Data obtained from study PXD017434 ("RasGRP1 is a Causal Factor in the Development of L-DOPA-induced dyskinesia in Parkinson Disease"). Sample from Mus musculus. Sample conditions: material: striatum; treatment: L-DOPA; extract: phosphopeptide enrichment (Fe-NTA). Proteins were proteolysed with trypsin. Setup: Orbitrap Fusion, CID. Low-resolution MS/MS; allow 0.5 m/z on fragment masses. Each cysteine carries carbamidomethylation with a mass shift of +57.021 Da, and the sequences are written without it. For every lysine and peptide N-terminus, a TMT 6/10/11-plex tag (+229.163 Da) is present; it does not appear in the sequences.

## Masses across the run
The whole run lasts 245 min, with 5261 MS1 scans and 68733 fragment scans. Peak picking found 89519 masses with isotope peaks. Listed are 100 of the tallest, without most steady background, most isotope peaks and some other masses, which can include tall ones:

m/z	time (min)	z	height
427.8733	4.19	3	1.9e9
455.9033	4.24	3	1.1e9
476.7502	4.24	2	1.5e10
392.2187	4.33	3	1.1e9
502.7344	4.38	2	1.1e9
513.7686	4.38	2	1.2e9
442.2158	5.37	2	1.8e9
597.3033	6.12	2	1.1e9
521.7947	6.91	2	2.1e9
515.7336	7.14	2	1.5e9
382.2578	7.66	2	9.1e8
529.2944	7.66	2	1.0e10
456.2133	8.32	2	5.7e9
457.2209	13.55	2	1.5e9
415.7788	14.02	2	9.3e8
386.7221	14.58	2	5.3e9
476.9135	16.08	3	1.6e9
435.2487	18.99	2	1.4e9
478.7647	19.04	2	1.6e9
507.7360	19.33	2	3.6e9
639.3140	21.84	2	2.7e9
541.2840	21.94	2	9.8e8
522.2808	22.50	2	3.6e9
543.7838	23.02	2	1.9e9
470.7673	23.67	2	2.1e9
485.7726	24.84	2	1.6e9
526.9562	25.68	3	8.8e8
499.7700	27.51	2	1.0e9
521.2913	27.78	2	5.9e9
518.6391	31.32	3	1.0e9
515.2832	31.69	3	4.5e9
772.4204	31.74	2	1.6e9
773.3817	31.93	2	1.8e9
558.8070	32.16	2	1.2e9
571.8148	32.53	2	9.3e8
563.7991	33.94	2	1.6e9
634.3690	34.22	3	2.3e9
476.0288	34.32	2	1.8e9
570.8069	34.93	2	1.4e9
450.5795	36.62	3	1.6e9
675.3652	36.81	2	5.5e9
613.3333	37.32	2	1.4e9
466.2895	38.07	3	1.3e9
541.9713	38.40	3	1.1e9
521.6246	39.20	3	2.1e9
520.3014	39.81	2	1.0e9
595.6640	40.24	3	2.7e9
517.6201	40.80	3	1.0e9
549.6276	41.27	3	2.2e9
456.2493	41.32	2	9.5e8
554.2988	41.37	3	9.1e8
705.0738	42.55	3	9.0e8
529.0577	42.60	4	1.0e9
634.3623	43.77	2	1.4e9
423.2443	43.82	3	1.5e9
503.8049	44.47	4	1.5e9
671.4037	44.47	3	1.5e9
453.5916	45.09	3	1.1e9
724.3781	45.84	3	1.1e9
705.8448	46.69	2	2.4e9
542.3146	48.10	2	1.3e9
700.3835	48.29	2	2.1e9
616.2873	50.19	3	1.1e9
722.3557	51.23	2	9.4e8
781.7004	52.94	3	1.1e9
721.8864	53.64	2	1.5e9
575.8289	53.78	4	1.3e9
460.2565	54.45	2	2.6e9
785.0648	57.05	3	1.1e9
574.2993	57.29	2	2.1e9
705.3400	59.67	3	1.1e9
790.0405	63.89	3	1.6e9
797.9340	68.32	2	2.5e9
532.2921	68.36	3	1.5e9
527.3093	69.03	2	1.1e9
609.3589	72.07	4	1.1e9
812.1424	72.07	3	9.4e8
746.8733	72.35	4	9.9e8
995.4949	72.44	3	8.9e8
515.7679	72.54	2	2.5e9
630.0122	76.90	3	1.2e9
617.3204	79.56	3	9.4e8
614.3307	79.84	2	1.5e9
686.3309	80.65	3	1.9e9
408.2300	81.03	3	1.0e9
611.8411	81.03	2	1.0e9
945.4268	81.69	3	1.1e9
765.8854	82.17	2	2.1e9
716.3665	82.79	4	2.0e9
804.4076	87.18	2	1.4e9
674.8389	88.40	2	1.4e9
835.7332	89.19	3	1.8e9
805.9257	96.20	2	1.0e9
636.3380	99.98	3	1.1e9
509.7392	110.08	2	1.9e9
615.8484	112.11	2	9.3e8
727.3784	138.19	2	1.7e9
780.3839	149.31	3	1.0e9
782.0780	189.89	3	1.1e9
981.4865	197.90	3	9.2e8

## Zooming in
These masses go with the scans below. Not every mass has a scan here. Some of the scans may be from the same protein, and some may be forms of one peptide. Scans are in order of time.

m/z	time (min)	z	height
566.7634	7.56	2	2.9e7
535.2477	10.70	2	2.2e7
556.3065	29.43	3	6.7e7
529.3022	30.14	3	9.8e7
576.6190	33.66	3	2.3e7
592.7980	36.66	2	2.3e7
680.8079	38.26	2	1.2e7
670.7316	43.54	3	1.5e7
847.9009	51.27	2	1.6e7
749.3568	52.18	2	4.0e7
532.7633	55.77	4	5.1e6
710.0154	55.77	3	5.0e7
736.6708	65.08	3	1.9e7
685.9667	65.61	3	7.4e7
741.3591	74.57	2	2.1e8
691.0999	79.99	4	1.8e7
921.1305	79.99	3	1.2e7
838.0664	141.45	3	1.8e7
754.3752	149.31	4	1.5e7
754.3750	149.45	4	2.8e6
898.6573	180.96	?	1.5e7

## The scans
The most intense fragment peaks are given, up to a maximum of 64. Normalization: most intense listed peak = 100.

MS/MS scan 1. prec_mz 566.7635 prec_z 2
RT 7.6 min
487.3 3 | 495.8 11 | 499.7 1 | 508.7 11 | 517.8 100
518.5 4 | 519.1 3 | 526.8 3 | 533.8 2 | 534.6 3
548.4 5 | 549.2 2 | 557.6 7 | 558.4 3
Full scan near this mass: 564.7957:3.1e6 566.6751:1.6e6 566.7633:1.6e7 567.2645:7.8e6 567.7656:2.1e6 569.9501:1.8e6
Possible identities: {"STS[+79.9663]STGQR": "20%", "S[+79.9663]TSSTGQR": "20%", "ST[+79.9663]SSTGQR": "10%"}
The site of the modification is ambiguous.
Source protein: Potassium voltage-gated channel subfamily KQT member 2 (Kcnq2, Q9Z351), if the peptide is right
Fragment assignments (top candidate):
487.3 3 (b3-H3PO4) | 495.8 11 (unknown) | 499.7 1 (unknown) | 508.7 11 (unknown) | 517.8 100 (precursor-H3PO4 2+)
518.5 4 (unknown) | 519.1 3 (unknown) | 526.8 3 (unknown) | 533.8 2 (unknown) | 534.6 3 (unknown)
548.4 5 (y5) | 549.2 2 (unknown) | 557.6 7 (unknown) | 558.4 3 (unknown)

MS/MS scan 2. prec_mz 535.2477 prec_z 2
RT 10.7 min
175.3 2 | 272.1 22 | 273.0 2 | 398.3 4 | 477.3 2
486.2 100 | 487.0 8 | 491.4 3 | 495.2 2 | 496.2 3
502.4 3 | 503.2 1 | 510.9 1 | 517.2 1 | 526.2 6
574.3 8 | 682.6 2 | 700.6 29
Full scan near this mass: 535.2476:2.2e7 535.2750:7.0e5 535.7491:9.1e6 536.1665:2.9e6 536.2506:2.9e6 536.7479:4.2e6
Possible identities: {"ATGDGS[+79.9663]PR": "55%"}
Source protein: Potassium/sodium hyperpolarization-activated cyclic nucleotide-gated channel 3 (Hcn3, O88705), if the peptide is right
Fragment assignments:
175.3 2 (unknown) | 272.1 22 (y2) | 273.0 2 (unknown) | 398.3 4 (y4-H3PO4) | 477.3 2 (unknown)
486.2 100 (precursor-H3PO4 2+) | 487.0 8 (unknown) | 491.4 3 (unknown) | 495.2 2 (unknown) | 496.2 3 (y4)
502.4 3 (unknown) | 503.2 1 (unknown) | 510.9 1 (unknown) | 517.2 1 (unknown) | 526.2 6 (precursor-H2O 2+)
574.3 8 (b4) | 682.6 2 (unknown) | 700.6 29 (b6-H3PO4)

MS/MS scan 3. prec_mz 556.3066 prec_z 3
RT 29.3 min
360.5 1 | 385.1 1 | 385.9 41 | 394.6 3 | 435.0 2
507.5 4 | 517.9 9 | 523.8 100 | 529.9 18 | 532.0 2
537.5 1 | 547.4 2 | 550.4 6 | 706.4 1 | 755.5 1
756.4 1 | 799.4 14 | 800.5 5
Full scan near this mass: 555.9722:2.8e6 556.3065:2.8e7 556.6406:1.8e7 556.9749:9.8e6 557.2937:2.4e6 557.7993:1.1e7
Possible identities: {"GKGS[+79.9663]PQAQTVR": "55%"}
Source protein: Potassium voltage-gated channel subfamily KQT member 2 (Kcnq2, Q9Z351), if the peptide is right
Fragment assignments:
360.5 1 (unknown) | 385.1 1 (unknown) | 385.9 41 (b4-H3PO4 2+) | 394.6 3 (unknown) | 435.0 2 (unknown)
507.5 4 (unknown) | 517.9 9 (unknown) | 523.8 100 (precursor-H3PO4 3+) | 529.9 18 (unknown) | 532.0 2 (unknown)
537.5 1 (unknown) | 547.4 2 (unknown) | 550.4 6 (precursor-H2O 3+) | 706.4 1 (unknown) | 755.5 1 (unknown)
756.4 1 (unknown) | 799.4 14 (y7) | 800.5 5 (y7 iso1)

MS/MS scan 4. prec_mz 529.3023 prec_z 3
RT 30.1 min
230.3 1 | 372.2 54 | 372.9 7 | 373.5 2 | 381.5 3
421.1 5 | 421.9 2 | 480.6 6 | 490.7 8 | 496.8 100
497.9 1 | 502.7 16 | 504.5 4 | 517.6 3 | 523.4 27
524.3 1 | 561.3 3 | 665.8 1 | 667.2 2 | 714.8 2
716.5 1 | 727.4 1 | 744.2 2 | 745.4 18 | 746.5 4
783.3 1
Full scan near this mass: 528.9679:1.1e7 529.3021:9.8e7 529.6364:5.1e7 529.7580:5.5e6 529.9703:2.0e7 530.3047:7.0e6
Possible identities: {"SKS[+79.9663]PSGQK": "80%", "S[+79.9663]KSPSGQK": "10%"}
The site of the modification is ambiguous.
Source protein: RNA-binding protein 12 (Rbm12, Q8R4X3)
Fragment assignments (top candidate):
230.3 1 (unknown) | 372.2 54 (b3-H3PO4 2+) | 372.9 7 (unknown) | 373.5 2 (unknown) | 381.5 3 (unknown)
421.1 5 (unknown) | 421.9 2 (unknown) | 480.6 6 (unknown) | 490.7 8 (unknown) | 496.8 100 (precursor-H3PO4 3+)
497.9 1 (unknown) | 502.7 16 (unknown) | 504.5 4 (unknown) | 517.6 3 (unknown) | 523.4 27 (precursor-H2O 3+)
524.3 1 (unknown) | 561.3 3 (y3) | 665.8 1 (unknown) | 667.2 2 (unknown) | 714.8 2 (unknown)
716.5 1 (unknown) | 727.4 1 (unknown) | 744.2 2 (unknown) | 745.4 18 (y5) | 746.5 4 (y5 iso1)
783.3 1 (unknown)

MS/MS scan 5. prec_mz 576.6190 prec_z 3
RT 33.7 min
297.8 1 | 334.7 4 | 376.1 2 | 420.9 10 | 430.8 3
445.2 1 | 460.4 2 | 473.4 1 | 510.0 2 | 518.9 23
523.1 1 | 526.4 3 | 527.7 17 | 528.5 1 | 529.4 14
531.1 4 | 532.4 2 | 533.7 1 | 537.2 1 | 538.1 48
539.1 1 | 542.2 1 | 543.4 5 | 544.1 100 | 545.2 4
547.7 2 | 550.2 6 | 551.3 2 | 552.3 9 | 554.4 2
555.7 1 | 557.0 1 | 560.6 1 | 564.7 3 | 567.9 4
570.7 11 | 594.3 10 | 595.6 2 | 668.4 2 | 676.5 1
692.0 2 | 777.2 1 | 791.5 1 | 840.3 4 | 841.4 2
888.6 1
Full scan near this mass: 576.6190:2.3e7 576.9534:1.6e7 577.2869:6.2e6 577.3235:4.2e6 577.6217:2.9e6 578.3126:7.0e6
Possible identities: {"HGTS[+79.9663]PVGDHGSLVR": "80%", "HGT[+79.9663]SPVGDHGSLVR": "10%"}
The site of the modification is ambiguous.
Source protein: a variant or close relative of Potassium voltage-gated channel subfamily KQT member 2 (Kcnq2, Q9Z351)
Fragment assignments (top candidate):
297.8 1 (unknown) | 334.7 4 (y6 2+) | 376.1 2 (unknown) | 420.9 10 (y8 2+) | 430.8 3 (unknown)
445.2 1 (unknown) | 460.4 2 (unknown) | 473.4 1 (unknown) | 510.0 2 (unknown) | 518.9 23 (y10 2+)
523.1 1 (unknown) | 526.4 3 (unknown) | 527.7 17 (unknown) | 528.5 1 (unknown) | 529.4 14 (unknown)
531.1 4 (y5) | 532.4 2 (unknown) | 533.7 1 (unknown) | 537.2 1 (unknown) | 538.1 48 (unknown)
539.1 1 (unknown) | 542.2 1 (unknown) | 543.4 5 (unknown) | 544.1 100 (precursor-H3PO4 3+) | 545.2 4 (unknown)
547.7 2 (unknown) | 550.2 6 (b9-H3PO4 2+) | 551.3 2 (unknown) | 552.3 9 (unknown) | 554.4 2 (unknown)
555.7 1 (unknown) | 557.0 1 (unknown) | 560.6 1 (unknown) | 564.7 3 (unknown) | 567.9 4 (unknown)
570.7 11 (precursor-H2O 3+) | 594.3 10 (b4-H3PO4) | 595.6 2 (unknown) | 668.4 2 (unknown) | 676.5 1 (unknown)
692.0 2 (unknown) | 777.2 1 (unknown) | 791.5 1 (unknown) | 840.3 4 (y8) | 841.4 2 (y8 iso1)
888.6 1 (unknown)

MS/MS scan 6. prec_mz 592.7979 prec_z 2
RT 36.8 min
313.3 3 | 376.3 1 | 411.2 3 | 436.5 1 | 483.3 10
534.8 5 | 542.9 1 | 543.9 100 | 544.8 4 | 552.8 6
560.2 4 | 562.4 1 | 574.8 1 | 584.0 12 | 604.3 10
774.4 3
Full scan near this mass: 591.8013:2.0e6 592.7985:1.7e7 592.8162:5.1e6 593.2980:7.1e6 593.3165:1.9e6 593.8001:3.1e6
Possible identities: {"ALS[+79.9663]PTGSSR": "60%"}
Source protein: Protein unc-13 homolog A (Unc13a, Q4KUS2), if the peptide is right
Fragment assignments:
313.3 3 (unknown) | 376.3 1 (unknown) | 411.2 3 (unknown) | 436.5 1 (unknown) | 483.3 10 (b3-H3PO4)
534.8 5 (unknown) | 542.9 1 (unknown) | 543.9 100 (precursor-H3PO4 2+) | 544.8 4 (unknown) | 552.8 6 (unknown)
560.2 4 (unknown) | 562.4 1 (unknown) | 574.8 1 (unknown) | 584.0 12 (precursor-H2O 2+) | 604.3 10 (y6)
774.4 3 (unknown)

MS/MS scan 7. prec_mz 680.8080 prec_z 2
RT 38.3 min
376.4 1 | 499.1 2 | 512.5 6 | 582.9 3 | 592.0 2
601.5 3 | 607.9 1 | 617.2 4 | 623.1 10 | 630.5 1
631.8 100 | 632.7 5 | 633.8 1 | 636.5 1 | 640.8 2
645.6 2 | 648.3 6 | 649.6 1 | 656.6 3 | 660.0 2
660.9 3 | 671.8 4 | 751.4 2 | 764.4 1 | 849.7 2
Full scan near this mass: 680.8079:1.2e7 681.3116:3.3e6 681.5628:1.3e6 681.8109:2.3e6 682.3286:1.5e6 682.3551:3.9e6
Possible identities: {"LSS[+79.9663]HDYSSR": "60%", "LS[+79.9663]SHDYSSR": "30%"}
The site of the modification is ambiguous.
Source protein: Protein bassoon (Bsn, O88737)
Fragment assignments (top candidate):
376.4 1 (unknown) | 499.1 2 (unknown) | 512.5 6 (y4) | 582.9 3 (unknown) | 592.0 2 (unknown)
601.5 3 (unknown) | 607.9 1 (unknown) | 617.2 4 (unknown) | 623.1 10 (unknown) | 630.5 1 (unknown)
631.8 100 (precursor-H3PO4 2+) | 632.7 5 (unknown) | 633.8 1 (unknown) | 636.5 1 (unknown) | 640.8 2 (unknown)
645.6 2 (unknown) | 648.3 6 (unknown) | 649.6 1 (unknown) | 656.6 3 (unknown) | 660.0 2 (unknown)
660.9 3 (unknown) | 671.8 4 (unknown) | 751.4 2 (b5-H3PO4) | 764.4 1 (unknown) | 849.7 2 (unknown)

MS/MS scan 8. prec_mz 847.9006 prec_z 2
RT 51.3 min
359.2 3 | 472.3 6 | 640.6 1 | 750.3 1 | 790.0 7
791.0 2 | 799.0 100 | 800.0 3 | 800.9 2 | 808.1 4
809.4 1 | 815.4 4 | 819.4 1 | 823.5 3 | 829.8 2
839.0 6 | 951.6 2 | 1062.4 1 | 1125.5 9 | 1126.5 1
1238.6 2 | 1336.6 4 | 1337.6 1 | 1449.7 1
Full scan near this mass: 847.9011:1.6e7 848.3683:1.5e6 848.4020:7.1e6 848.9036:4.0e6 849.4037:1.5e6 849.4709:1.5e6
Possible identities: {"EPAISSQNS[+79.9663]PEAR": "45%", "EPAISS[+79.9663]QNSPEAR": "25%", "EPAIS[+79.9663]SQNSPEAR": "15%"}
The site of the modification is ambiguous.
Source protein: Transcription elongation factor A protein 1 (Tcea1, P10711)
Fragment assignments (top candidate):
359.2 3 (b1) | 472.3 6 (y4) | 640.6 1 (unknown) | 750.3 1 (unknown) | 790.0 7 (unknown)
791.0 2 (unknown) | 799.0 100 (precursor-H3PO4 2+) | 800.0 3 (unknown) | 800.9 2 (unknown) | 808.1 4 (unknown)
809.4 1 (unknown) | 815.4 4 (unknown) | 819.4 1 (unknown) | 823.5 3 (unknown) | 829.8 2 (unknown)
839.0 6 (precursor-H2O 2+) | 951.6 2 (unknown) | 1062.4 1 (unknown) | 1125.5 9 (b9-H3PO4) | 1126.5 1 (b9-H3PO4 iso1)
1238.6 2 (y12-H3PO4) | 1336.6 4 (y12) | 1337.6 1 (y12 iso1) | 1449.7 1 (b11)

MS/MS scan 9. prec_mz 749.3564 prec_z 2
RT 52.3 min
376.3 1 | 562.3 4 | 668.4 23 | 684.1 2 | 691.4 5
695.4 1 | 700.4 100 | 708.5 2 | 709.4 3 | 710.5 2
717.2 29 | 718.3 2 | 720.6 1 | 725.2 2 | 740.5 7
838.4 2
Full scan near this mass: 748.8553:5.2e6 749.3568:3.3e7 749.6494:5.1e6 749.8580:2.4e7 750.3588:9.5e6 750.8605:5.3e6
Possible identities: {"M[+15.9949]ASAYS[+79.9663]GEK": "45%", "M[+15.9949]AS[+79.9663]AYSGEK": "40%"}
The site of the modification is ambiguous.
Source protein: Protein bassoon (Bsn, O88737)
Fragment assignments (top candidate):
376.3 1 (y1) | 562.3 4 (y3) | 668.4 23 (unknown) | 684.1 2 (unknown) | 691.4 5 (unknown)
695.4 1 (unknown) | 700.4 100 (precursor-H3PO4 2+) | 708.5 2 (unknown) | 709.4 3 (unknown) | 710.5 2 (unknown)
717.2 29 (unknown) | 718.3 2 (unknown) | 720.6 1 (unknown) | 725.2 2 (unknown) | 740.5 7 (precursor-H2O 2+)
838.4 2 (b6-H3PO4)

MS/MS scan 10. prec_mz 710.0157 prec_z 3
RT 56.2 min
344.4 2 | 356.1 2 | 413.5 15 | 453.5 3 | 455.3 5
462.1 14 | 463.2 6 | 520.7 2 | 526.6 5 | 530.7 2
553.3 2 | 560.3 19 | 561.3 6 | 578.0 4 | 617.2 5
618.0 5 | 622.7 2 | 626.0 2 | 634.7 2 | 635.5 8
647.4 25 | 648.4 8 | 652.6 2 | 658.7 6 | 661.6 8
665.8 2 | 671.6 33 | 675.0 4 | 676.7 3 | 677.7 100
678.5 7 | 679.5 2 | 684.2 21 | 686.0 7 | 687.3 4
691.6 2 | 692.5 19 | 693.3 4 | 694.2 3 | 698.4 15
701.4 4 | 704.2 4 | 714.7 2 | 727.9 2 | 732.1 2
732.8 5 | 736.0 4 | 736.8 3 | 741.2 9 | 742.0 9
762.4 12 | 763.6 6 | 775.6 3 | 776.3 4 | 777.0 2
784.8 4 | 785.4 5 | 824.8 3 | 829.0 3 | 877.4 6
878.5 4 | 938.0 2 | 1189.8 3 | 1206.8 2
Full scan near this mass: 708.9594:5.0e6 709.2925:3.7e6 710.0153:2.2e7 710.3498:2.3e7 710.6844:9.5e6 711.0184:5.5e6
Possible identities: {"RS[+79.9663]PSADQSLDDSPSK": "85%", "RSPS[+79.9663]ADQSLDDSPSK": "10%"}
The site of the modification is ambiguous.
Source protein: Potassium voltage-gated channel subfamily KQT member 2 (Kcnq2, Q9Z351)
Fragment assignments (top candidate):
344.4 2 (unknown) | 356.1 2 (unknown) | 413.5 15 (b6-H3PO4 2+) | 453.5 3 (unknown) | 455.3 5 (b2-H3PO4)
462.1 14 (b6 2+) | 463.2 6 (unknown) | 520.7 2 (b8-H3PO4 2+) | 526.6 5 (unknown) | 530.7 2 (unknown)
553.3 2 (b2) | 560.3 19 (y3) | 561.3 6 (y3 iso1) | 578.0 4 (unknown) | 617.2 5 (unknown)
618.0 5 (unknown) | 622.7 2 (unknown) | 626.0 2 (unknown) | 634.7 2 (unknown) | 635.5 8 (unknown)
647.4 25 (y4) | 648.4 8 (y4 iso1) | 652.6 2 (unknown) | 658.7 6 (unknown) | 661.6 8 (unknown)
665.8 2 (unknown) | 671.6 33 (unknown) | 675.0 4 (unknown) | 676.7 3 (unknown) | 677.7 100 (precursor-H3PO4 3+)
678.5 7 (unknown) | 679.5 2 (unknown) | 684.2 21 (b10 2+) | 686.0 7 (unknown) | 687.3 4 (unknown)
691.6 2 (unknown) | 692.5 19 (b11-H3PO4 2+) | 693.3 4 (unknown) | 694.2 3 (unknown) | 698.4 15 (unknown)
701.4 4 (unknown) | 704.2 4 (unknown) | 714.7 2 (unknown) | 727.9 2 (unknown) | 732.1 2 (unknown)
732.8 5 (unknown) | 736.0 4 (b12-H3PO4 2+) | 736.8 3 (unknown) | 741.2 9 (b11 2+) | 742.0 9 (unknown)
762.4 12 (y5) | 763.6 6 (unknown) | 775.6 3 (unknown) | 776.3 4 (unknown) | 777.0 2 (unknown)
784.8 4 (unknown) | 785.4 5 (unknown) | 824.8 3 (unknown) | 829.0 3 (unknown) | 877.4 6 (y6)
878.5 4 (y6 iso1) | 938.0 2 (unknown) | 1189.8 3 (unknown) | 1206.8 2 (unknown)

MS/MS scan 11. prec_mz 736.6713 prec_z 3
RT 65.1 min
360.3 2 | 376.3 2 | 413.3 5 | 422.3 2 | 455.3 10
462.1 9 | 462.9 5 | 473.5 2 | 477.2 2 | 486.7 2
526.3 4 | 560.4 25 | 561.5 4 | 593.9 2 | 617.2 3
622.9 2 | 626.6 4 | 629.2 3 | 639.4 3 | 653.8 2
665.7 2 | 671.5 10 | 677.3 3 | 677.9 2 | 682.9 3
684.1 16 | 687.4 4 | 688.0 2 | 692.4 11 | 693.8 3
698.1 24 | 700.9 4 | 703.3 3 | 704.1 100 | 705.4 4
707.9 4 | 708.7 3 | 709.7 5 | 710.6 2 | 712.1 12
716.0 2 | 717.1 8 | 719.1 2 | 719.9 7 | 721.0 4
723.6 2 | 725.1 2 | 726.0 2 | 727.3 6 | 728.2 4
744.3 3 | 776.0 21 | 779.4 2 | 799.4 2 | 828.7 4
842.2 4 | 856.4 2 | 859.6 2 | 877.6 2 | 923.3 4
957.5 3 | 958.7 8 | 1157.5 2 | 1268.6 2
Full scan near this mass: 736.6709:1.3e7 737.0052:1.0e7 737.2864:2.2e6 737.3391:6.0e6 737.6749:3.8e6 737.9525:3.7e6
Against scan 10, this peptide measures about 79.97 Da heavier. The peaks in common include that scan's b6 2+, b10 2+ and y3. Moved by the same mass: scan 10's y4 to 727.3, y5 to 842.2, y6 to 957.5.
Possible identities: {"RS[+79.9663]PSADQSLDDS[+79.9663]PSK": "85%", "RSPS[+79.9663]ADQSLDDS[+79.9663]PSK": "15%"}
The site of the modification is ambiguous.
Source protein: Potassium voltage-gated channel subfamily KQT member 2 (Kcnq2, Q9Z351)
Fragment assignments (top candidate):
360.3 2 (unknown) | 376.3 2 (unknown) | 413.3 5 (b6-H3PO4 2+) | 422.3 2 (unknown) | 455.3 10 (b2-H3PO4)
462.1 9 (b6 2+) | 462.9 5 (unknown) | 473.5 2 (unknown) | 477.2 2 (unknown) | 486.7 2 (unknown)
526.3 4 (b7 2+) | 560.4 25 (y3) | 561.5 4 (y3 iso1) | 593.9 2 (unknown) | 617.2 3 (unknown)
622.9 2 (unknown) | 626.6 4 (unknown) | 629.2 3 (y4-H3PO4) | 639.4 3 (b4-H3PO4) | 653.8 2 (unknown)
665.7 2 (unknown) | 671.5 10 (unknown) | 677.3 3 (unknown) | 677.9 2 (unknown) | 682.9 3 (unknown)
684.1 16 (b10 2+) | 687.4 4 (y11-H3PO4 2+) | 688.0 2 (unknown) | 692.4 11 (b11-H3PO4 2+ or y10-NH3 2+) | 693.8 3 (unknown)
698.1 24 (unknown) | 700.9 4 (y10 2+) | 703.3 3 (unknown) | 704.1 100 (precursor-H3PO4 3+) | 705.4 4 (unknown)
707.9 4 (unknown) | 708.7 3 (unknown) | 709.7 5 (unknown) | 710.6 2 (unknown) | 712.1 12 (unknown)
716.0 2 (unknown) | 717.1 8 (unknown) | 719.1 2 (unknown) | 719.9 7 (unknown) | 721.0 4 (unknown)
723.6 2 (unknown) | 725.1 2 (unknown) | 726.0 2 (unknown) | 727.3 6 (y4) | 728.2 4 (unknown)
744.3 3 (y5-H3PO4) | 776.0 21 (b12-H3PO4 2+) | 779.4 2 (unknown) | 799.4 2 (unknown) | 828.7 4 (unknown)
842.2 4 (y5) | 856.4 2 (unknown) | 859.6 2 (y6-H3PO4) | 877.6 2 (unknown) | 923.3 4 (b6)
957.5 3 (y6) | 958.7 8 (unknown) | 1157.5 2 (y8) | 1268.6 2 (unknown)

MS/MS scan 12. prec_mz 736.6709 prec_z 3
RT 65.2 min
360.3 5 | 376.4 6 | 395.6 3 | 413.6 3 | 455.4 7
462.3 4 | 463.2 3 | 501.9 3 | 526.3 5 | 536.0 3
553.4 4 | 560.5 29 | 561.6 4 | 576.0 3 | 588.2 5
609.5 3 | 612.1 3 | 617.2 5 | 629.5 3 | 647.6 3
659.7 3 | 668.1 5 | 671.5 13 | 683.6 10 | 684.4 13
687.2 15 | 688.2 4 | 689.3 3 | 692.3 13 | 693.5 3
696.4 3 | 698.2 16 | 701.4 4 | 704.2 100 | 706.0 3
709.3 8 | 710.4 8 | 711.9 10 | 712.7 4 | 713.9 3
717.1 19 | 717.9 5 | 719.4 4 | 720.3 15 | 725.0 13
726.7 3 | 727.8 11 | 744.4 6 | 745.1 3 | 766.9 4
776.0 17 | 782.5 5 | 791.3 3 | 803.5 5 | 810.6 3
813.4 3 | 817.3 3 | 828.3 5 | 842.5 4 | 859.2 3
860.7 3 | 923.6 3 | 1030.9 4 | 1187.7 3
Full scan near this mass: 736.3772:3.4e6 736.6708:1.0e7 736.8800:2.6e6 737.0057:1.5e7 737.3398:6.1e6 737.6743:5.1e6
The same precursor as scan 11 and at about the same time. The peaks in common include scan 11's b6, b7 2+, y3 and y5.
Possible identities: {"RS[+79.9663]PSADQSLDDS[+79.9663]PSK": "90%", "RSPS[+79.9663]ADQSLDDS[+79.9663]PSK": "5%"}
The site of the modification is ambiguous.
Source protein: Potassium voltage-gated channel subfamily KQT member 2 (Kcnq2, Q9Z351)
Fragment assignments (top candidate):
360.3 5 (unknown) | 376.4 6 (y1) | 395.6 3 (unknown) | 413.6 3 (unknown) | 455.4 7 (b2-H3PO4)
462.3 4 (unknown) | 463.2 3 (unknown) | 501.9 3 (unknown) | 526.3 5 (b7 2+) | 536.0 3 (y7 2+)
553.4 4 (b2) | 560.5 29 (y3) | 561.6 4 (y3 iso1) | 576.0 3 (unknown) | 588.2 5 (unknown)
609.5 3 (unknown) | 612.1 3 (unknown) | 617.2 5 (unknown) | 629.5 3 (y4-H3PO4) | 647.6 3 (unknown)
659.7 3 (unknown) | 668.1 5 (unknown) | 671.5 13 (unknown) | 683.6 10 (unknown) | 684.4 13 (unknown)
687.2 15 (unknown) | 688.2 4 (unknown) | 689.3 3 (unknown) | 692.3 13 (unknown) | 693.5 3 (unknown)
696.4 3 (unknown) | 698.2 16 (unknown) | 701.4 4 (unknown) | 704.2 100 (precursor-H3PO4 3+) | 706.0 3 (unknown)
709.3 8 (unknown) | 710.4 8 (unknown) | 711.9 10 (unknown) | 712.7 4 (unknown) | 713.9 3 (unknown)
717.1 19 (unknown) | 717.9 5 (unknown) | 719.4 4 (b4-H2O) | 720.3 15 (unknown) | 725.0 13 (unknown)
726.7 3 (unknown) | 727.8 11 (unknown) | 744.4 6 (unknown) | 745.1 3 (unknown) | 766.9 4 (unknown)
776.0 17 (b12-H3PO4 2+) | 782.5 5 (unknown) | 791.3 3 (unknown) | 803.5 5 (unknown) | 810.6 3 (unknown)
813.4 3 (unknown) | 817.3 3 (unknown) | 828.3 5 (unknown) | 842.5 4 (y5) | 859.2 3 (unknown)
860.7 3 (unknown) | 923.6 3 (b6) | 1030.9 4 (unknown) | 1187.7 3 (y9-H3PO4)

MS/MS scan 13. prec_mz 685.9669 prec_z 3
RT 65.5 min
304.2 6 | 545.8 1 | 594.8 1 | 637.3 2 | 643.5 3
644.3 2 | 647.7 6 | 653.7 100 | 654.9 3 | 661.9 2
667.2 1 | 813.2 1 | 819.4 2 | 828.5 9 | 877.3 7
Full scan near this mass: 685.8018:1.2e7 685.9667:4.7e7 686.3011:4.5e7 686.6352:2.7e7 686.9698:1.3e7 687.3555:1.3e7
Possible identities: {"YY[+79.9663]GVSSRDAAEEDER": "30%", "YYGVSS[+79.9663]RDAAEEDER": "25%", "YYGVS[+79.9663]SRDAAEEDER": "20%", "Y[+79.9663]YGVSSRDAAEEDER": "15%"}
The site of the modification is ambiguous.
Source protein: Protein bassoon (Bsn, O88737)
Fragment assignments (top candidate):
304.2 6 (y2) | 545.8 1 (unknown) | 594.8 1 (unknown) | 637.3 2 (unknown) | 643.5 3 (unknown)
644.3 2 (unknown) | 647.7 6 (unknown) | 653.7 100 (unknown) | 654.9 3 (unknown) | 661.9 2 (unknown)
667.2 1 (unknown) | 813.2 1 (unknown) | 819.4 2 (y7) | 828.5 9 (unknown) | 877.3 7 (b13 2+)

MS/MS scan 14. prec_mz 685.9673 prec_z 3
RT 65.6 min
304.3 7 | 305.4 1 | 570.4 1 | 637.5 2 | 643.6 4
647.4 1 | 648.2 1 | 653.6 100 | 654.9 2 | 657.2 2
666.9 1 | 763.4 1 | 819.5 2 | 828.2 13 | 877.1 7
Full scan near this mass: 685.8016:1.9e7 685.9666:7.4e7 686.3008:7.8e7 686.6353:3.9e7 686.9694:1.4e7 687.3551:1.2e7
Possible identities: {"YYGVSS[+79.9663]RDAAEEDER": "30%", "YYGVS[+79.9663]SRDAAEEDER": "25%"}
The site of the modification is ambiguous.
Source protein: Protein bassoon (Bsn, O88737), if the peptide is right
Fragment assignments (top candidate):
304.3 7 (y2) | 305.4 1 (unknown) | 570.4 1 (unknown) | 637.5 2 (unknown) | 643.6 4 (unknown)
647.4 1 (unknown) | 648.2 1 (unknown) | 653.6 100 (precursor-H3PO4 3+) | 654.9 2 (unknown) | 657.2 2 (unknown)
666.9 1 (unknown) | 763.4 1 (unknown) | 819.5 2 (unknown) | 828.2 13 (b13-H3PO4 2+) | 877.1 7 (b13 2+)

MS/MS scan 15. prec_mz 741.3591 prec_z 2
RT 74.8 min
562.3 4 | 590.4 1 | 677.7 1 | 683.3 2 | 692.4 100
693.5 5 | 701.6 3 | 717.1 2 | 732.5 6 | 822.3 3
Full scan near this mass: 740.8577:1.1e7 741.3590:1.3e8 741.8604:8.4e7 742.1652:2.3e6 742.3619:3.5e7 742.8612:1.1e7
Possible identities: {"MASAYS[+79.9663]GEK": "70%", "MAS[+79.9663]AYSGEK": "10%", "MASAY[+79.9663]SGEK": "10%"}
The site of the modification is ambiguous.
Source protein: Protein bassoon (Bsn, O88737)
Fragment assignments (top candidate):
562.3 4 (unknown) | 590.4 1 (b4) | 677.7 1 (unknown) | 683.3 2 (unknown) | 692.4 100 (precursor-H3PO4 2+)
693.5 5 (unknown) | 701.6 3 (unknown) | 717.1 2 (unknown) | 732.5 6 (precursor-H2O 2+) | 822.3 3 (b6-H3PO4)

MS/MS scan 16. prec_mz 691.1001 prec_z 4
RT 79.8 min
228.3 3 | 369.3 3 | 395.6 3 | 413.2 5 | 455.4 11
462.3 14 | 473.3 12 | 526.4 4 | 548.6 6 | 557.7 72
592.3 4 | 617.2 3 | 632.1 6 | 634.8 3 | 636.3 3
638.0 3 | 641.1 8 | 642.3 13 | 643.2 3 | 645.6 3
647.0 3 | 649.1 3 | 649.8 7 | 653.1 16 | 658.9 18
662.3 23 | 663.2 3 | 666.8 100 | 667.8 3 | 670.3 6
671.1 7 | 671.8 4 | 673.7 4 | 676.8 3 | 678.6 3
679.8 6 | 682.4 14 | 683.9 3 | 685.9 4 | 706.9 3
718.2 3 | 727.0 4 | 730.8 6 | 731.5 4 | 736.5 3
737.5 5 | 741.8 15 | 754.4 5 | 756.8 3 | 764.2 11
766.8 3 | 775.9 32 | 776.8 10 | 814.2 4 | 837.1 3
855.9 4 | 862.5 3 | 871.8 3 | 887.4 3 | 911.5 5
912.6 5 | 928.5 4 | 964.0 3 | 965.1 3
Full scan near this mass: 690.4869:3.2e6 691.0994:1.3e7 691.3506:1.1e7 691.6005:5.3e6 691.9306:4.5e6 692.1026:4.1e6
Possible identities: {"RS[+79.9663]PSADQSLDDS[+79.9663]PSKVPK": "85%", "RSPS[+79.9663]ADQSLDDS[+79.9663]PSKVPK": "10%"}
The site of the modification is ambiguous.
Source protein: Potassium voltage-gated channel subfamily KQT member 2 (Kcnq2, Q9Z351)
Fragment assignments (top candidate):
228.3 3 (unknown) | 369.3 3 (unknown) | 395.6 3 (unknown) | 413.2 5 (b6-H3PO4 2+) | 455.4 11 (b2-H3PO4 or y2-H2O)
462.3 14 (b6 2+) | 473.3 12 (y2) | 526.4 4 (unknown) | 548.6 6 (unknown) | 557.7 72 (y6 2+)
592.3 4 (unknown) | 617.2 3 (unknown) | 632.1 6 (unknown) | 634.8 3 (b10-H3PO4 2+) | 636.3 3 (unknown)
638.0 3 (unknown) | 641.1 8 (y7 2+) | 642.3 13 (unknown) | 643.2 3 (unknown) | 645.6 3 (unknown)
647.0 3 (unknown) | 649.1 3 (unknown) | 649.8 7 (unknown) | 653.1 16 (unknown) | 658.9 18 (unknown)
662.3 23 (unknown) | 663.2 3 (unknown) | 666.8 100 (precursor-H3PO4 4+) | 667.8 3 (unknown) | 670.3 6 (unknown)
671.1 7 (unknown) | 671.8 4 (unknown) | 673.7 4 (unknown) | 676.8 3 (unknown) | 678.6 3 (unknown)
679.8 6 (unknown) | 682.4 14 (unknown) | 683.9 3 (unknown) | 685.9 4 (unknown) | 706.9 3 (unknown)
718.2 3 (unknown) | 727.0 4 (unknown) | 730.8 6 (unknown) | 731.5 4 (unknown) | 736.5 3 (unknown)
737.5 5 (unknown) | 741.8 15 (b11 2+) | 754.4 5 (unknown) | 756.8 3 (unknown) | 764.2 11 (unknown)
766.8 3 (unknown) | 775.9 32 (b12-H3PO4 2+) | 776.8 10 (unknown) | 814.2 4 (unknown) | 837.1 3 (unknown)
855.9 4 (y11 2+) | 862.5 3 (unknown) | 871.8 3 (unknown) | 887.4 3 (unknown) | 911.5 5 (unknown)
912.6 5 (unknown) | 928.5 4 (y13-H3PO4 2+) | 964.0 3 (y14-H3PO4 2+) | 965.1 3 (unknown)

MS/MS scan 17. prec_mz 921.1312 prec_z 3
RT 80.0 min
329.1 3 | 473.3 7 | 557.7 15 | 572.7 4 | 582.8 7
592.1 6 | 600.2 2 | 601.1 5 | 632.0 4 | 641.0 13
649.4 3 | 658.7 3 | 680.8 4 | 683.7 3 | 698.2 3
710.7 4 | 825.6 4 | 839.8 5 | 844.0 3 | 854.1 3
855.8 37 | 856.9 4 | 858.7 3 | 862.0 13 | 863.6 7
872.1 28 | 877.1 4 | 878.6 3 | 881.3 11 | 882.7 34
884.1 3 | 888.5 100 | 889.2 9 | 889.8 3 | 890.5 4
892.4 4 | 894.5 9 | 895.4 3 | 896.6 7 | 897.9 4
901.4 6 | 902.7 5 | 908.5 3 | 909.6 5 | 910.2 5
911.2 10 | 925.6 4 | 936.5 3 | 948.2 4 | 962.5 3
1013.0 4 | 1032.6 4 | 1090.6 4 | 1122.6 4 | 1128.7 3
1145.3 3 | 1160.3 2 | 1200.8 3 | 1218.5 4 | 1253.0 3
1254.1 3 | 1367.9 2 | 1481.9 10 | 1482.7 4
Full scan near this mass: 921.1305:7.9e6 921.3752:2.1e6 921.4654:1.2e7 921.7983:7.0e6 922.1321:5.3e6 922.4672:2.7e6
The same neutral mass as scan 16, in a different charge state and at about the same time. Shared peaks include that scan's y2, y6 2+, y7 2+ and y11 2+.
Possible identities: {"RS[+79.9663]PSADQSLDDS[+79.9663]PSKVPK": "65%", "RSPS[+79.9663]ADQSLDDS[+79.9663]PSKVPK": "10%", "RS[+79.9663]PSADQSLDDSPS[+79.9663]KVPK": "10%", "RSPSADQS[+79.9663]LDDS[+79.9663]PSKVPK": "5%"}
The site of the modification is ambiguous.
Source protein: Potassium voltage-gated channel subfamily KQT member 2 (Kcnq2, Q9Z351)
Fragment assignments (top candidate):
329.1 3 (unknown) | 473.3 7 (y2) | 557.7 15 (y6 2+) | 572.7 4 (unknown) | 582.8 7 (unknown)
592.1 6 (y7-H3PO4 2+) | 600.2 2 (unknown) | 601.1 5 (unknown) | 632.0 4 (unknown) | 641.0 13 (y7 2+)
649.4 3 (y8-H3PO4 2+) | 658.7 3 (unknown) | 680.8 4 (unknown) | 683.7 3 (unknown) | 698.2 3 (unknown)
710.7 4 (unknown) | 825.6 4 (unknown) | 839.8 5 (unknown) | 844.0 3 (unknown) | 854.1 3 (unknown)
855.8 37 (y11 2+) | 856.9 4 (unknown) | 858.7 3 (unknown) | 862.0 13 (unknown) | 863.6 7 (unknown)
872.1 28 (unknown) | 877.1 4 (unknown) | 878.6 3 (unknown) | 881.3 11 (unknown) | 882.7 34 (unknown)
884.1 3 (unknown) | 888.5 100 (precursor-H3PO4 3+) | 889.2 9 (unknown) | 889.8 3 (unknown) | 890.5 4 (unknown)
892.4 4 (unknown) | 894.5 9 (unknown) | 895.4 3 (unknown) | 896.6 7 (unknown) | 897.9 4 (unknown)
901.4 6 (unknown) | 902.7 5 (unknown) | 908.5 3 (unknown) | 909.6 5 (unknown) | 910.2 5 (unknown)
911.2 10 (y12-H2O 2+) | 925.6 4 (unknown) | 936.5 3 (unknown) | 948.2 4 (unknown) | 962.5 3 (unknown)
1013.0 4 (y14 2+) | 1032.6 4 (unknown) | 1090.6 4 (unknown) | 1122.6 4 (unknown) | 1128.7 3 (unknown)
1145.3 3 (unknown) | 1160.3 2 (unknown) | 1200.8 3 (unknown) | 1218.5 4 (unknown) | 1253.0 3 (unknown)
1254.1 3 (unknown) | 1367.9 2 (unknown) | 1481.9 10 (b11) | 1482.7 4 (b11 iso1)

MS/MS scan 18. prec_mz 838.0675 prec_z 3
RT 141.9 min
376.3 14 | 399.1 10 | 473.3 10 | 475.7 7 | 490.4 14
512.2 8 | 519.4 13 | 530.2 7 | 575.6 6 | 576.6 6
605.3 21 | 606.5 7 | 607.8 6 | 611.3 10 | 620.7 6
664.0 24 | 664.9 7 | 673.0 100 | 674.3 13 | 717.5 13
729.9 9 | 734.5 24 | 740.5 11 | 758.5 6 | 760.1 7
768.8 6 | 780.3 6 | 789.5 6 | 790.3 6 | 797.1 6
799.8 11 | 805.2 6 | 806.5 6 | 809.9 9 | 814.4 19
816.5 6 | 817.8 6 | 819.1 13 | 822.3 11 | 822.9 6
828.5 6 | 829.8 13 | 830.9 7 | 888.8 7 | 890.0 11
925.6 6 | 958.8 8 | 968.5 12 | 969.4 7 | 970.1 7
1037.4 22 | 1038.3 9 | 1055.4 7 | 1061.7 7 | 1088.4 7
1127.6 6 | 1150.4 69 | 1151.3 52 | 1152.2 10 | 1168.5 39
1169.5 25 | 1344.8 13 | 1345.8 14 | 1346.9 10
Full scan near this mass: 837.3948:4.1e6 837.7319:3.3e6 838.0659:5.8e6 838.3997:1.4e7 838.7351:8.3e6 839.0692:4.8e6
Possible identities: {"QNS[+79.9663]EEASLPGEDIVEDNK": "95%"}
Source protein: Potassium voltage-gated channel subfamily KQT member 2 (Kcnq2, Q9Z351)
Fragment assignments:
376.3 14 (y1) | 399.1 10 (unknown) | 473.3 10 (y2-NH3) | 475.7 7 (unknown) | 490.4 14 (y2)
512.2 8 (unknown) | 519.4 13 (unknown) | 530.2 7 (unknown) | 575.6 6 (unknown) | 576.6 6 (unknown)
605.3 21 (y3) | 606.5 7 (y3 iso1) | 607.8 6 (unknown) | 611.3 10 (a3) | 620.7 6 (unknown)
664.0 24 (y10-H2O 2+) | 664.9 7 (unknown) | 673.0 100 (y10 2+) | 674.3 13 (unknown) | 717.5 13 (y4-NH3 or b11-H2O 2+)
729.9 9 (unknown) | 734.5 24 (y4) | 740.5 11 (unknown) | 758.5 6 (unknown) | 760.1 7 (unknown)
768.8 6 (unknown) | 780.3 6 (unknown) | 789.5 6 (unknown) | 790.3 6 (unknown) | 797.1 6 (unknown)
799.8 11 (unknown) | 805.2 6 (unknown) | 806.5 6 (unknown) | 809.9 9 (unknown) | 814.4 19 (unknown)
816.5 6 (y5-NH3) | 817.8 6 (unknown) | 819.1 13 (unknown) | 822.3 11 (unknown) | 822.9 6 (unknown)
828.5 6 (unknown) | 829.8 13 (unknown) | 830.9 7 (unknown) | 888.8 7 (unknown) | 890.0 11 (b14 2+)
925.6 6 (unknown) | 958.8 8 (unknown) | 968.5 12 (b6) | 969.4 7 (b6 iso1) | 970.1 7 (unknown)
1037.4 22 (b7-H2O) | 1038.3 9 (b7-H2O iso1) | 1055.4 7 (b7) | 1061.7 7 (y7) | 1088.4 7 (unknown)
1127.6 6 (unknown) | 1150.4 69 (b8-H2O) | 1151.3 52 (b8-H2O iso1) | 1152.2 10 (unknown) | 1168.5 39 (b8)
1169.5 25 (b8 iso1) | 1344.8 13 (y10) | 1345.8 14 (y10 iso1) | 1346.9 10 (unknown)

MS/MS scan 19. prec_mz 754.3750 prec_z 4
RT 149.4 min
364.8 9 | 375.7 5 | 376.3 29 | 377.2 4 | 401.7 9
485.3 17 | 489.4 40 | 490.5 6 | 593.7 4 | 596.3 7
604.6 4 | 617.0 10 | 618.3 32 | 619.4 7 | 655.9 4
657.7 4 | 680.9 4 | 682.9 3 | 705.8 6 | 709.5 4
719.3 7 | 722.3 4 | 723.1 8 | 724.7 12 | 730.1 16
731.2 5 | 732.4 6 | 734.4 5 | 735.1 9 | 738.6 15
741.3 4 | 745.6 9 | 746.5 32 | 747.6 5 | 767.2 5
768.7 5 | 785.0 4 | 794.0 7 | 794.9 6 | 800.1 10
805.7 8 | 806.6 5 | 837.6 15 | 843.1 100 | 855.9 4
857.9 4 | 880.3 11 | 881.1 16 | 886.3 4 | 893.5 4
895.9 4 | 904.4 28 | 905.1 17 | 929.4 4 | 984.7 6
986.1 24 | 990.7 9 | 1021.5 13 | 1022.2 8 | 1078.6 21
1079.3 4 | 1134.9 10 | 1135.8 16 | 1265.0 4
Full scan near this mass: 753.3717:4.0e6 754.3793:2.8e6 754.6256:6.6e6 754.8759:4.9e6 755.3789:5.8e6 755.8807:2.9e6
Possible identities: {"ATT[+79.9663]PPNQGRPDS[+79.9663]PVYANLQELK": "75%", "AT[+79.9663]TPPNQGRPDS[+79.9663]PVYANLQELK": "20%"}
The site of the modification is ambiguous.
Source protein: Rho GTPase-activating protein 12 (Arhgap12, Q8C0D4)
Fragment assignments (top candidate):
364.8 9 (unknown) | 375.7 5 (unknown) | 376.3 29 (y1) | 377.2 4 (y1 iso1) | 401.7 9 (unknown)
485.3 17 (b3-H3PO4) | 489.4 40 (y2) | 490.5 6 (y2 iso1) | 593.7 4 (unknown) | 596.3 7 (unknown)
604.6 4 (unknown) | 617.0 10 (unknown) | 618.3 32 (y3) | 619.4 7 (y3 iso1) | 655.9 4 (unknown)
657.7 4 (unknown) | 680.9 4 (unknown) | 682.9 3 (unknown) | 705.8 6 (unknown) | 709.5 4 (unknown)
719.3 7 (unknown) | 722.3 4 (unknown) | 723.1 8 (b11 2+) | 724.7 12 (unknown) | 730.1 16 (precursor-H3PO4 4+)
731.2 5 (unknown) | 732.4 6 (unknown) | 734.4 5 (unknown) | 735.1 9 (unknown) | 738.6 15 (unknown)
741.3 4 (unknown) | 745.6 9 (unknown) | 746.5 32 (y4) | 747.6 5 (y4 iso1) | 767.2 5 (unknown)
768.7 5 (unknown) | 785.0 4 (unknown) | 794.0 7 (unknown) | 794.9 6 (unknown) | 800.1 10 (unknown)
805.7 8 (unknown) | 806.6 5 (unknown) | 837.6 15 (unknown) | 843.1 100 (y13-H3PO4 2+ or y12 2+) | 855.9 4 (unknown)
857.9 4 (unknown) | 880.3 11 (unknown) | 881.1 16 (unknown) | 886.3 4 (unknown) | 893.5 4 (unknown)
895.9 4 (unknown) | 904.4 28 (b14 2+) | 905.1 17 (unknown) | 929.4 4 (unknown) | 984.7 6 (unknown)
986.1 24 (b15 2+) | 990.7 9 (unknown) | 1021.5 13 (b16 2+) | 1022.2 8 (unknown) | 1078.6 21 (b17 2+)
1079.3 4 (unknown) | 1134.9 10 (b18 2+) | 1135.8 16 (unknown) | 1265.0 4 (unknown)

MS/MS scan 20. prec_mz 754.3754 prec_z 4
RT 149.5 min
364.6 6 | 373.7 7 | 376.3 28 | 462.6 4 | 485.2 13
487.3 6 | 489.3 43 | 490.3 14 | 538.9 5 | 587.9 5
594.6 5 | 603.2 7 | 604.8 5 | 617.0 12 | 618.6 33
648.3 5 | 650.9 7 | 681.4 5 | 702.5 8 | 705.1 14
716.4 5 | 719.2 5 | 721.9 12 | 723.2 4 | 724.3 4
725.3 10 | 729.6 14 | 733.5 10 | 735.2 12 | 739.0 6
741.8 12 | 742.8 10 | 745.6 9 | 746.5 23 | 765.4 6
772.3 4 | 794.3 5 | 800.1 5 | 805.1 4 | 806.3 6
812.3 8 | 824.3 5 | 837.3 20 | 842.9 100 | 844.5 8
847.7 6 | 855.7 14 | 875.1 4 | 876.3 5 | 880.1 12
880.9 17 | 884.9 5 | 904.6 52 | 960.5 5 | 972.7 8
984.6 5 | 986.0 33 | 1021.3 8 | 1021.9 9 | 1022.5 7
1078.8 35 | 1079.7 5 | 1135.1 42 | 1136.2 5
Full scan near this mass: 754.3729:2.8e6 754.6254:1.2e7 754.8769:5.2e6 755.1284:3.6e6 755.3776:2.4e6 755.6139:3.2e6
Possible identities: {"ATT[+79.9663]PPNQGRPDS[+79.9663]PVYANLQELK": "75%", "AT[+79.9663]TPPNQGRPDS[+79.9663]PVYANLQELK": "20%"}
The site of the modification is ambiguous.
Source protein: Rho GTPase-activating protein 12 (Arhgap12, Q8C0D4)
Fragment assignments (top candidate):
364.6 6 (unknown) | 373.7 7 (unknown) | 376.3 28 (y1) | 462.6 4 (unknown) | 485.2 13 (b3-H3PO4)
487.3 6 (unknown) | 489.3 43 (y2) | 490.3 14 (y2 iso1) | 538.9 5 (unknown) | 587.9 5 (unknown)
594.6 5 (unknown) | 603.2 7 (unknown) | 604.8 5 (unknown) | 617.0 12 (b9 2+) | 618.6 33 (y3)
648.3 5 (unknown) | 650.9 7 (unknown) | 681.4 5 (unknown) | 702.5 8 (y10 2+) | 705.1 14 (unknown)
716.4 5 (unknown) | 719.2 5 (unknown) | 721.9 12 (unknown) | 723.2 4 (unknown) | 724.3 4 (unknown)
725.3 10 (unknown) | 729.6 14 (unknown) | 733.5 10 (unknown) | 735.2 12 (unknown) | 739.0 6 (unknown)
741.8 12 (unknown) | 742.8 10 (unknown) | 745.6 9 (unknown) | 746.5 23 (y4) | 765.4 6 (unknown)
772.3 4 (unknown) | 794.3 5 (unknown) | 800.1 5 (unknown) | 805.1 4 (unknown) | 806.3 6 (unknown)
812.3 8 (unknown) | 824.3 5 (unknown) | 837.3 20 (unknown) | 842.9 100 (y13-H3PO4 2+ or y12 2+) | 844.5 8 (unknown)
847.7 6 (unknown) | 855.7 14 (b14-H3PO4 2+) | 875.1 4 (unknown) | 876.3 5 (unknown) | 880.1 12 (unknown)
880.9 17 (unknown) | 884.9 5 (unknown) | 904.6 52 (b14 2+) | 960.5 5 (unknown) | 972.7 8 (b16-H3PO4 2+)
984.6 5 (unknown) | 986.0 33 (b15 2+) | 1021.3 8 (unknown) | 1021.9 9 (b16 2+) | 1022.5 7 (unknown)
1078.8 35 (b17 2+) | 1079.7 5 (unknown) | 1135.1 42 (b18 2+) | 1136.2 5 (unknown)

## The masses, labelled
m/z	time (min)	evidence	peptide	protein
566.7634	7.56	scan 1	STS[+79.9663]STGQR (only a guess)	Kcnq2, if the peptide is right
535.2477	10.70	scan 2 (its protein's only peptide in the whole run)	ATGDGS[+79.9663]PR (uncertain)	Hcn3, if the peptide is right (rests on one peptide)
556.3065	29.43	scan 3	GKGS[+79.9663]PQAQTVR (uncertain)	Kcnq2, if the peptide is right
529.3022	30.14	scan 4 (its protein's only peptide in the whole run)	SKS[+79.9663]PSGQK (site uncertain)	Rbm12 (rests on one peptide)
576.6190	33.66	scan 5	HGTS[+79.9663]PVGDHGSLVR (site uncertain)	a variant or close relative of Kcnq2
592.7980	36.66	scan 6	ALS[+79.9663]PTGSSR (uncertain)	Unc13a, if the peptide is right
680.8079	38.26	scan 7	LSS[+79.9663]HDYSSR (site uncertain)	Bsn
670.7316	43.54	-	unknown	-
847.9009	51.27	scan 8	EPAISSQNS[+79.9663]PEAR (site uncertain)	Tcea1
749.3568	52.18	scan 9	M[+15.9949]ASAYS[+79.9663]GEK (site uncertain)	Bsn
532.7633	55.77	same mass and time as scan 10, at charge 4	RS[+79.9663]PSADQSLDDSPSK (site uncertain)	Kcnq2
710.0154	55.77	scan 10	RS[+79.9663]PSADQSLDDSPSK (site uncertain)	Kcnq2
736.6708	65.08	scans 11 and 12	RS[+79.9663]PSADQSLDDS[+79.9663]PSK (site uncertain)	Kcnq2
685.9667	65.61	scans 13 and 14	YYGVSS[+79.9663]RDAAEEDER (only a guess)	Bsn, if the peptide is right
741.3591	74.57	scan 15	MASAYS[+79.9663]GEK (site uncertain)	Bsn
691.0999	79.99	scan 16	RS[+79.9663]PSADQSLDDS[+79.9663]PSKVPK (site uncertain)	Kcnq2
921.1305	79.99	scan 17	RS[+79.9663]PSADQSLDDS[+79.9663]PSKVPK (site uncertain)	Kcnq2
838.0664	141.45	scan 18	QNS[+79.9663]EEASLPGEDIVEDNK	Kcnq2
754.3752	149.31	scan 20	ATT[+79.9663]PPNQGRPDS[+79.9663]PVYANLQELK (site uncertain)	Arhgap12
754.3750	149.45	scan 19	ATT[+79.9663]PPNQGRPDS[+79.9663]PVYANLQELK (site uncertain)	Arhgap12
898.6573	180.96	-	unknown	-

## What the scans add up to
- Scans 5, 10, 11, 12, 16, 17 and 18: 4 peptides of Potassium voltage-gated channel subfamily KQT member 2 (Kcnq2, Q9Z351) or of its close relatives. Scans 1 and 3 may belong here too.
- Scans 7, 9, 13 and 15: 3 peptides of Protein bassoon (Bsn, O88737). These scans cover residues 3431-3445 and 3455-3472 of its 3942 residues. Scan 14 may belong here too.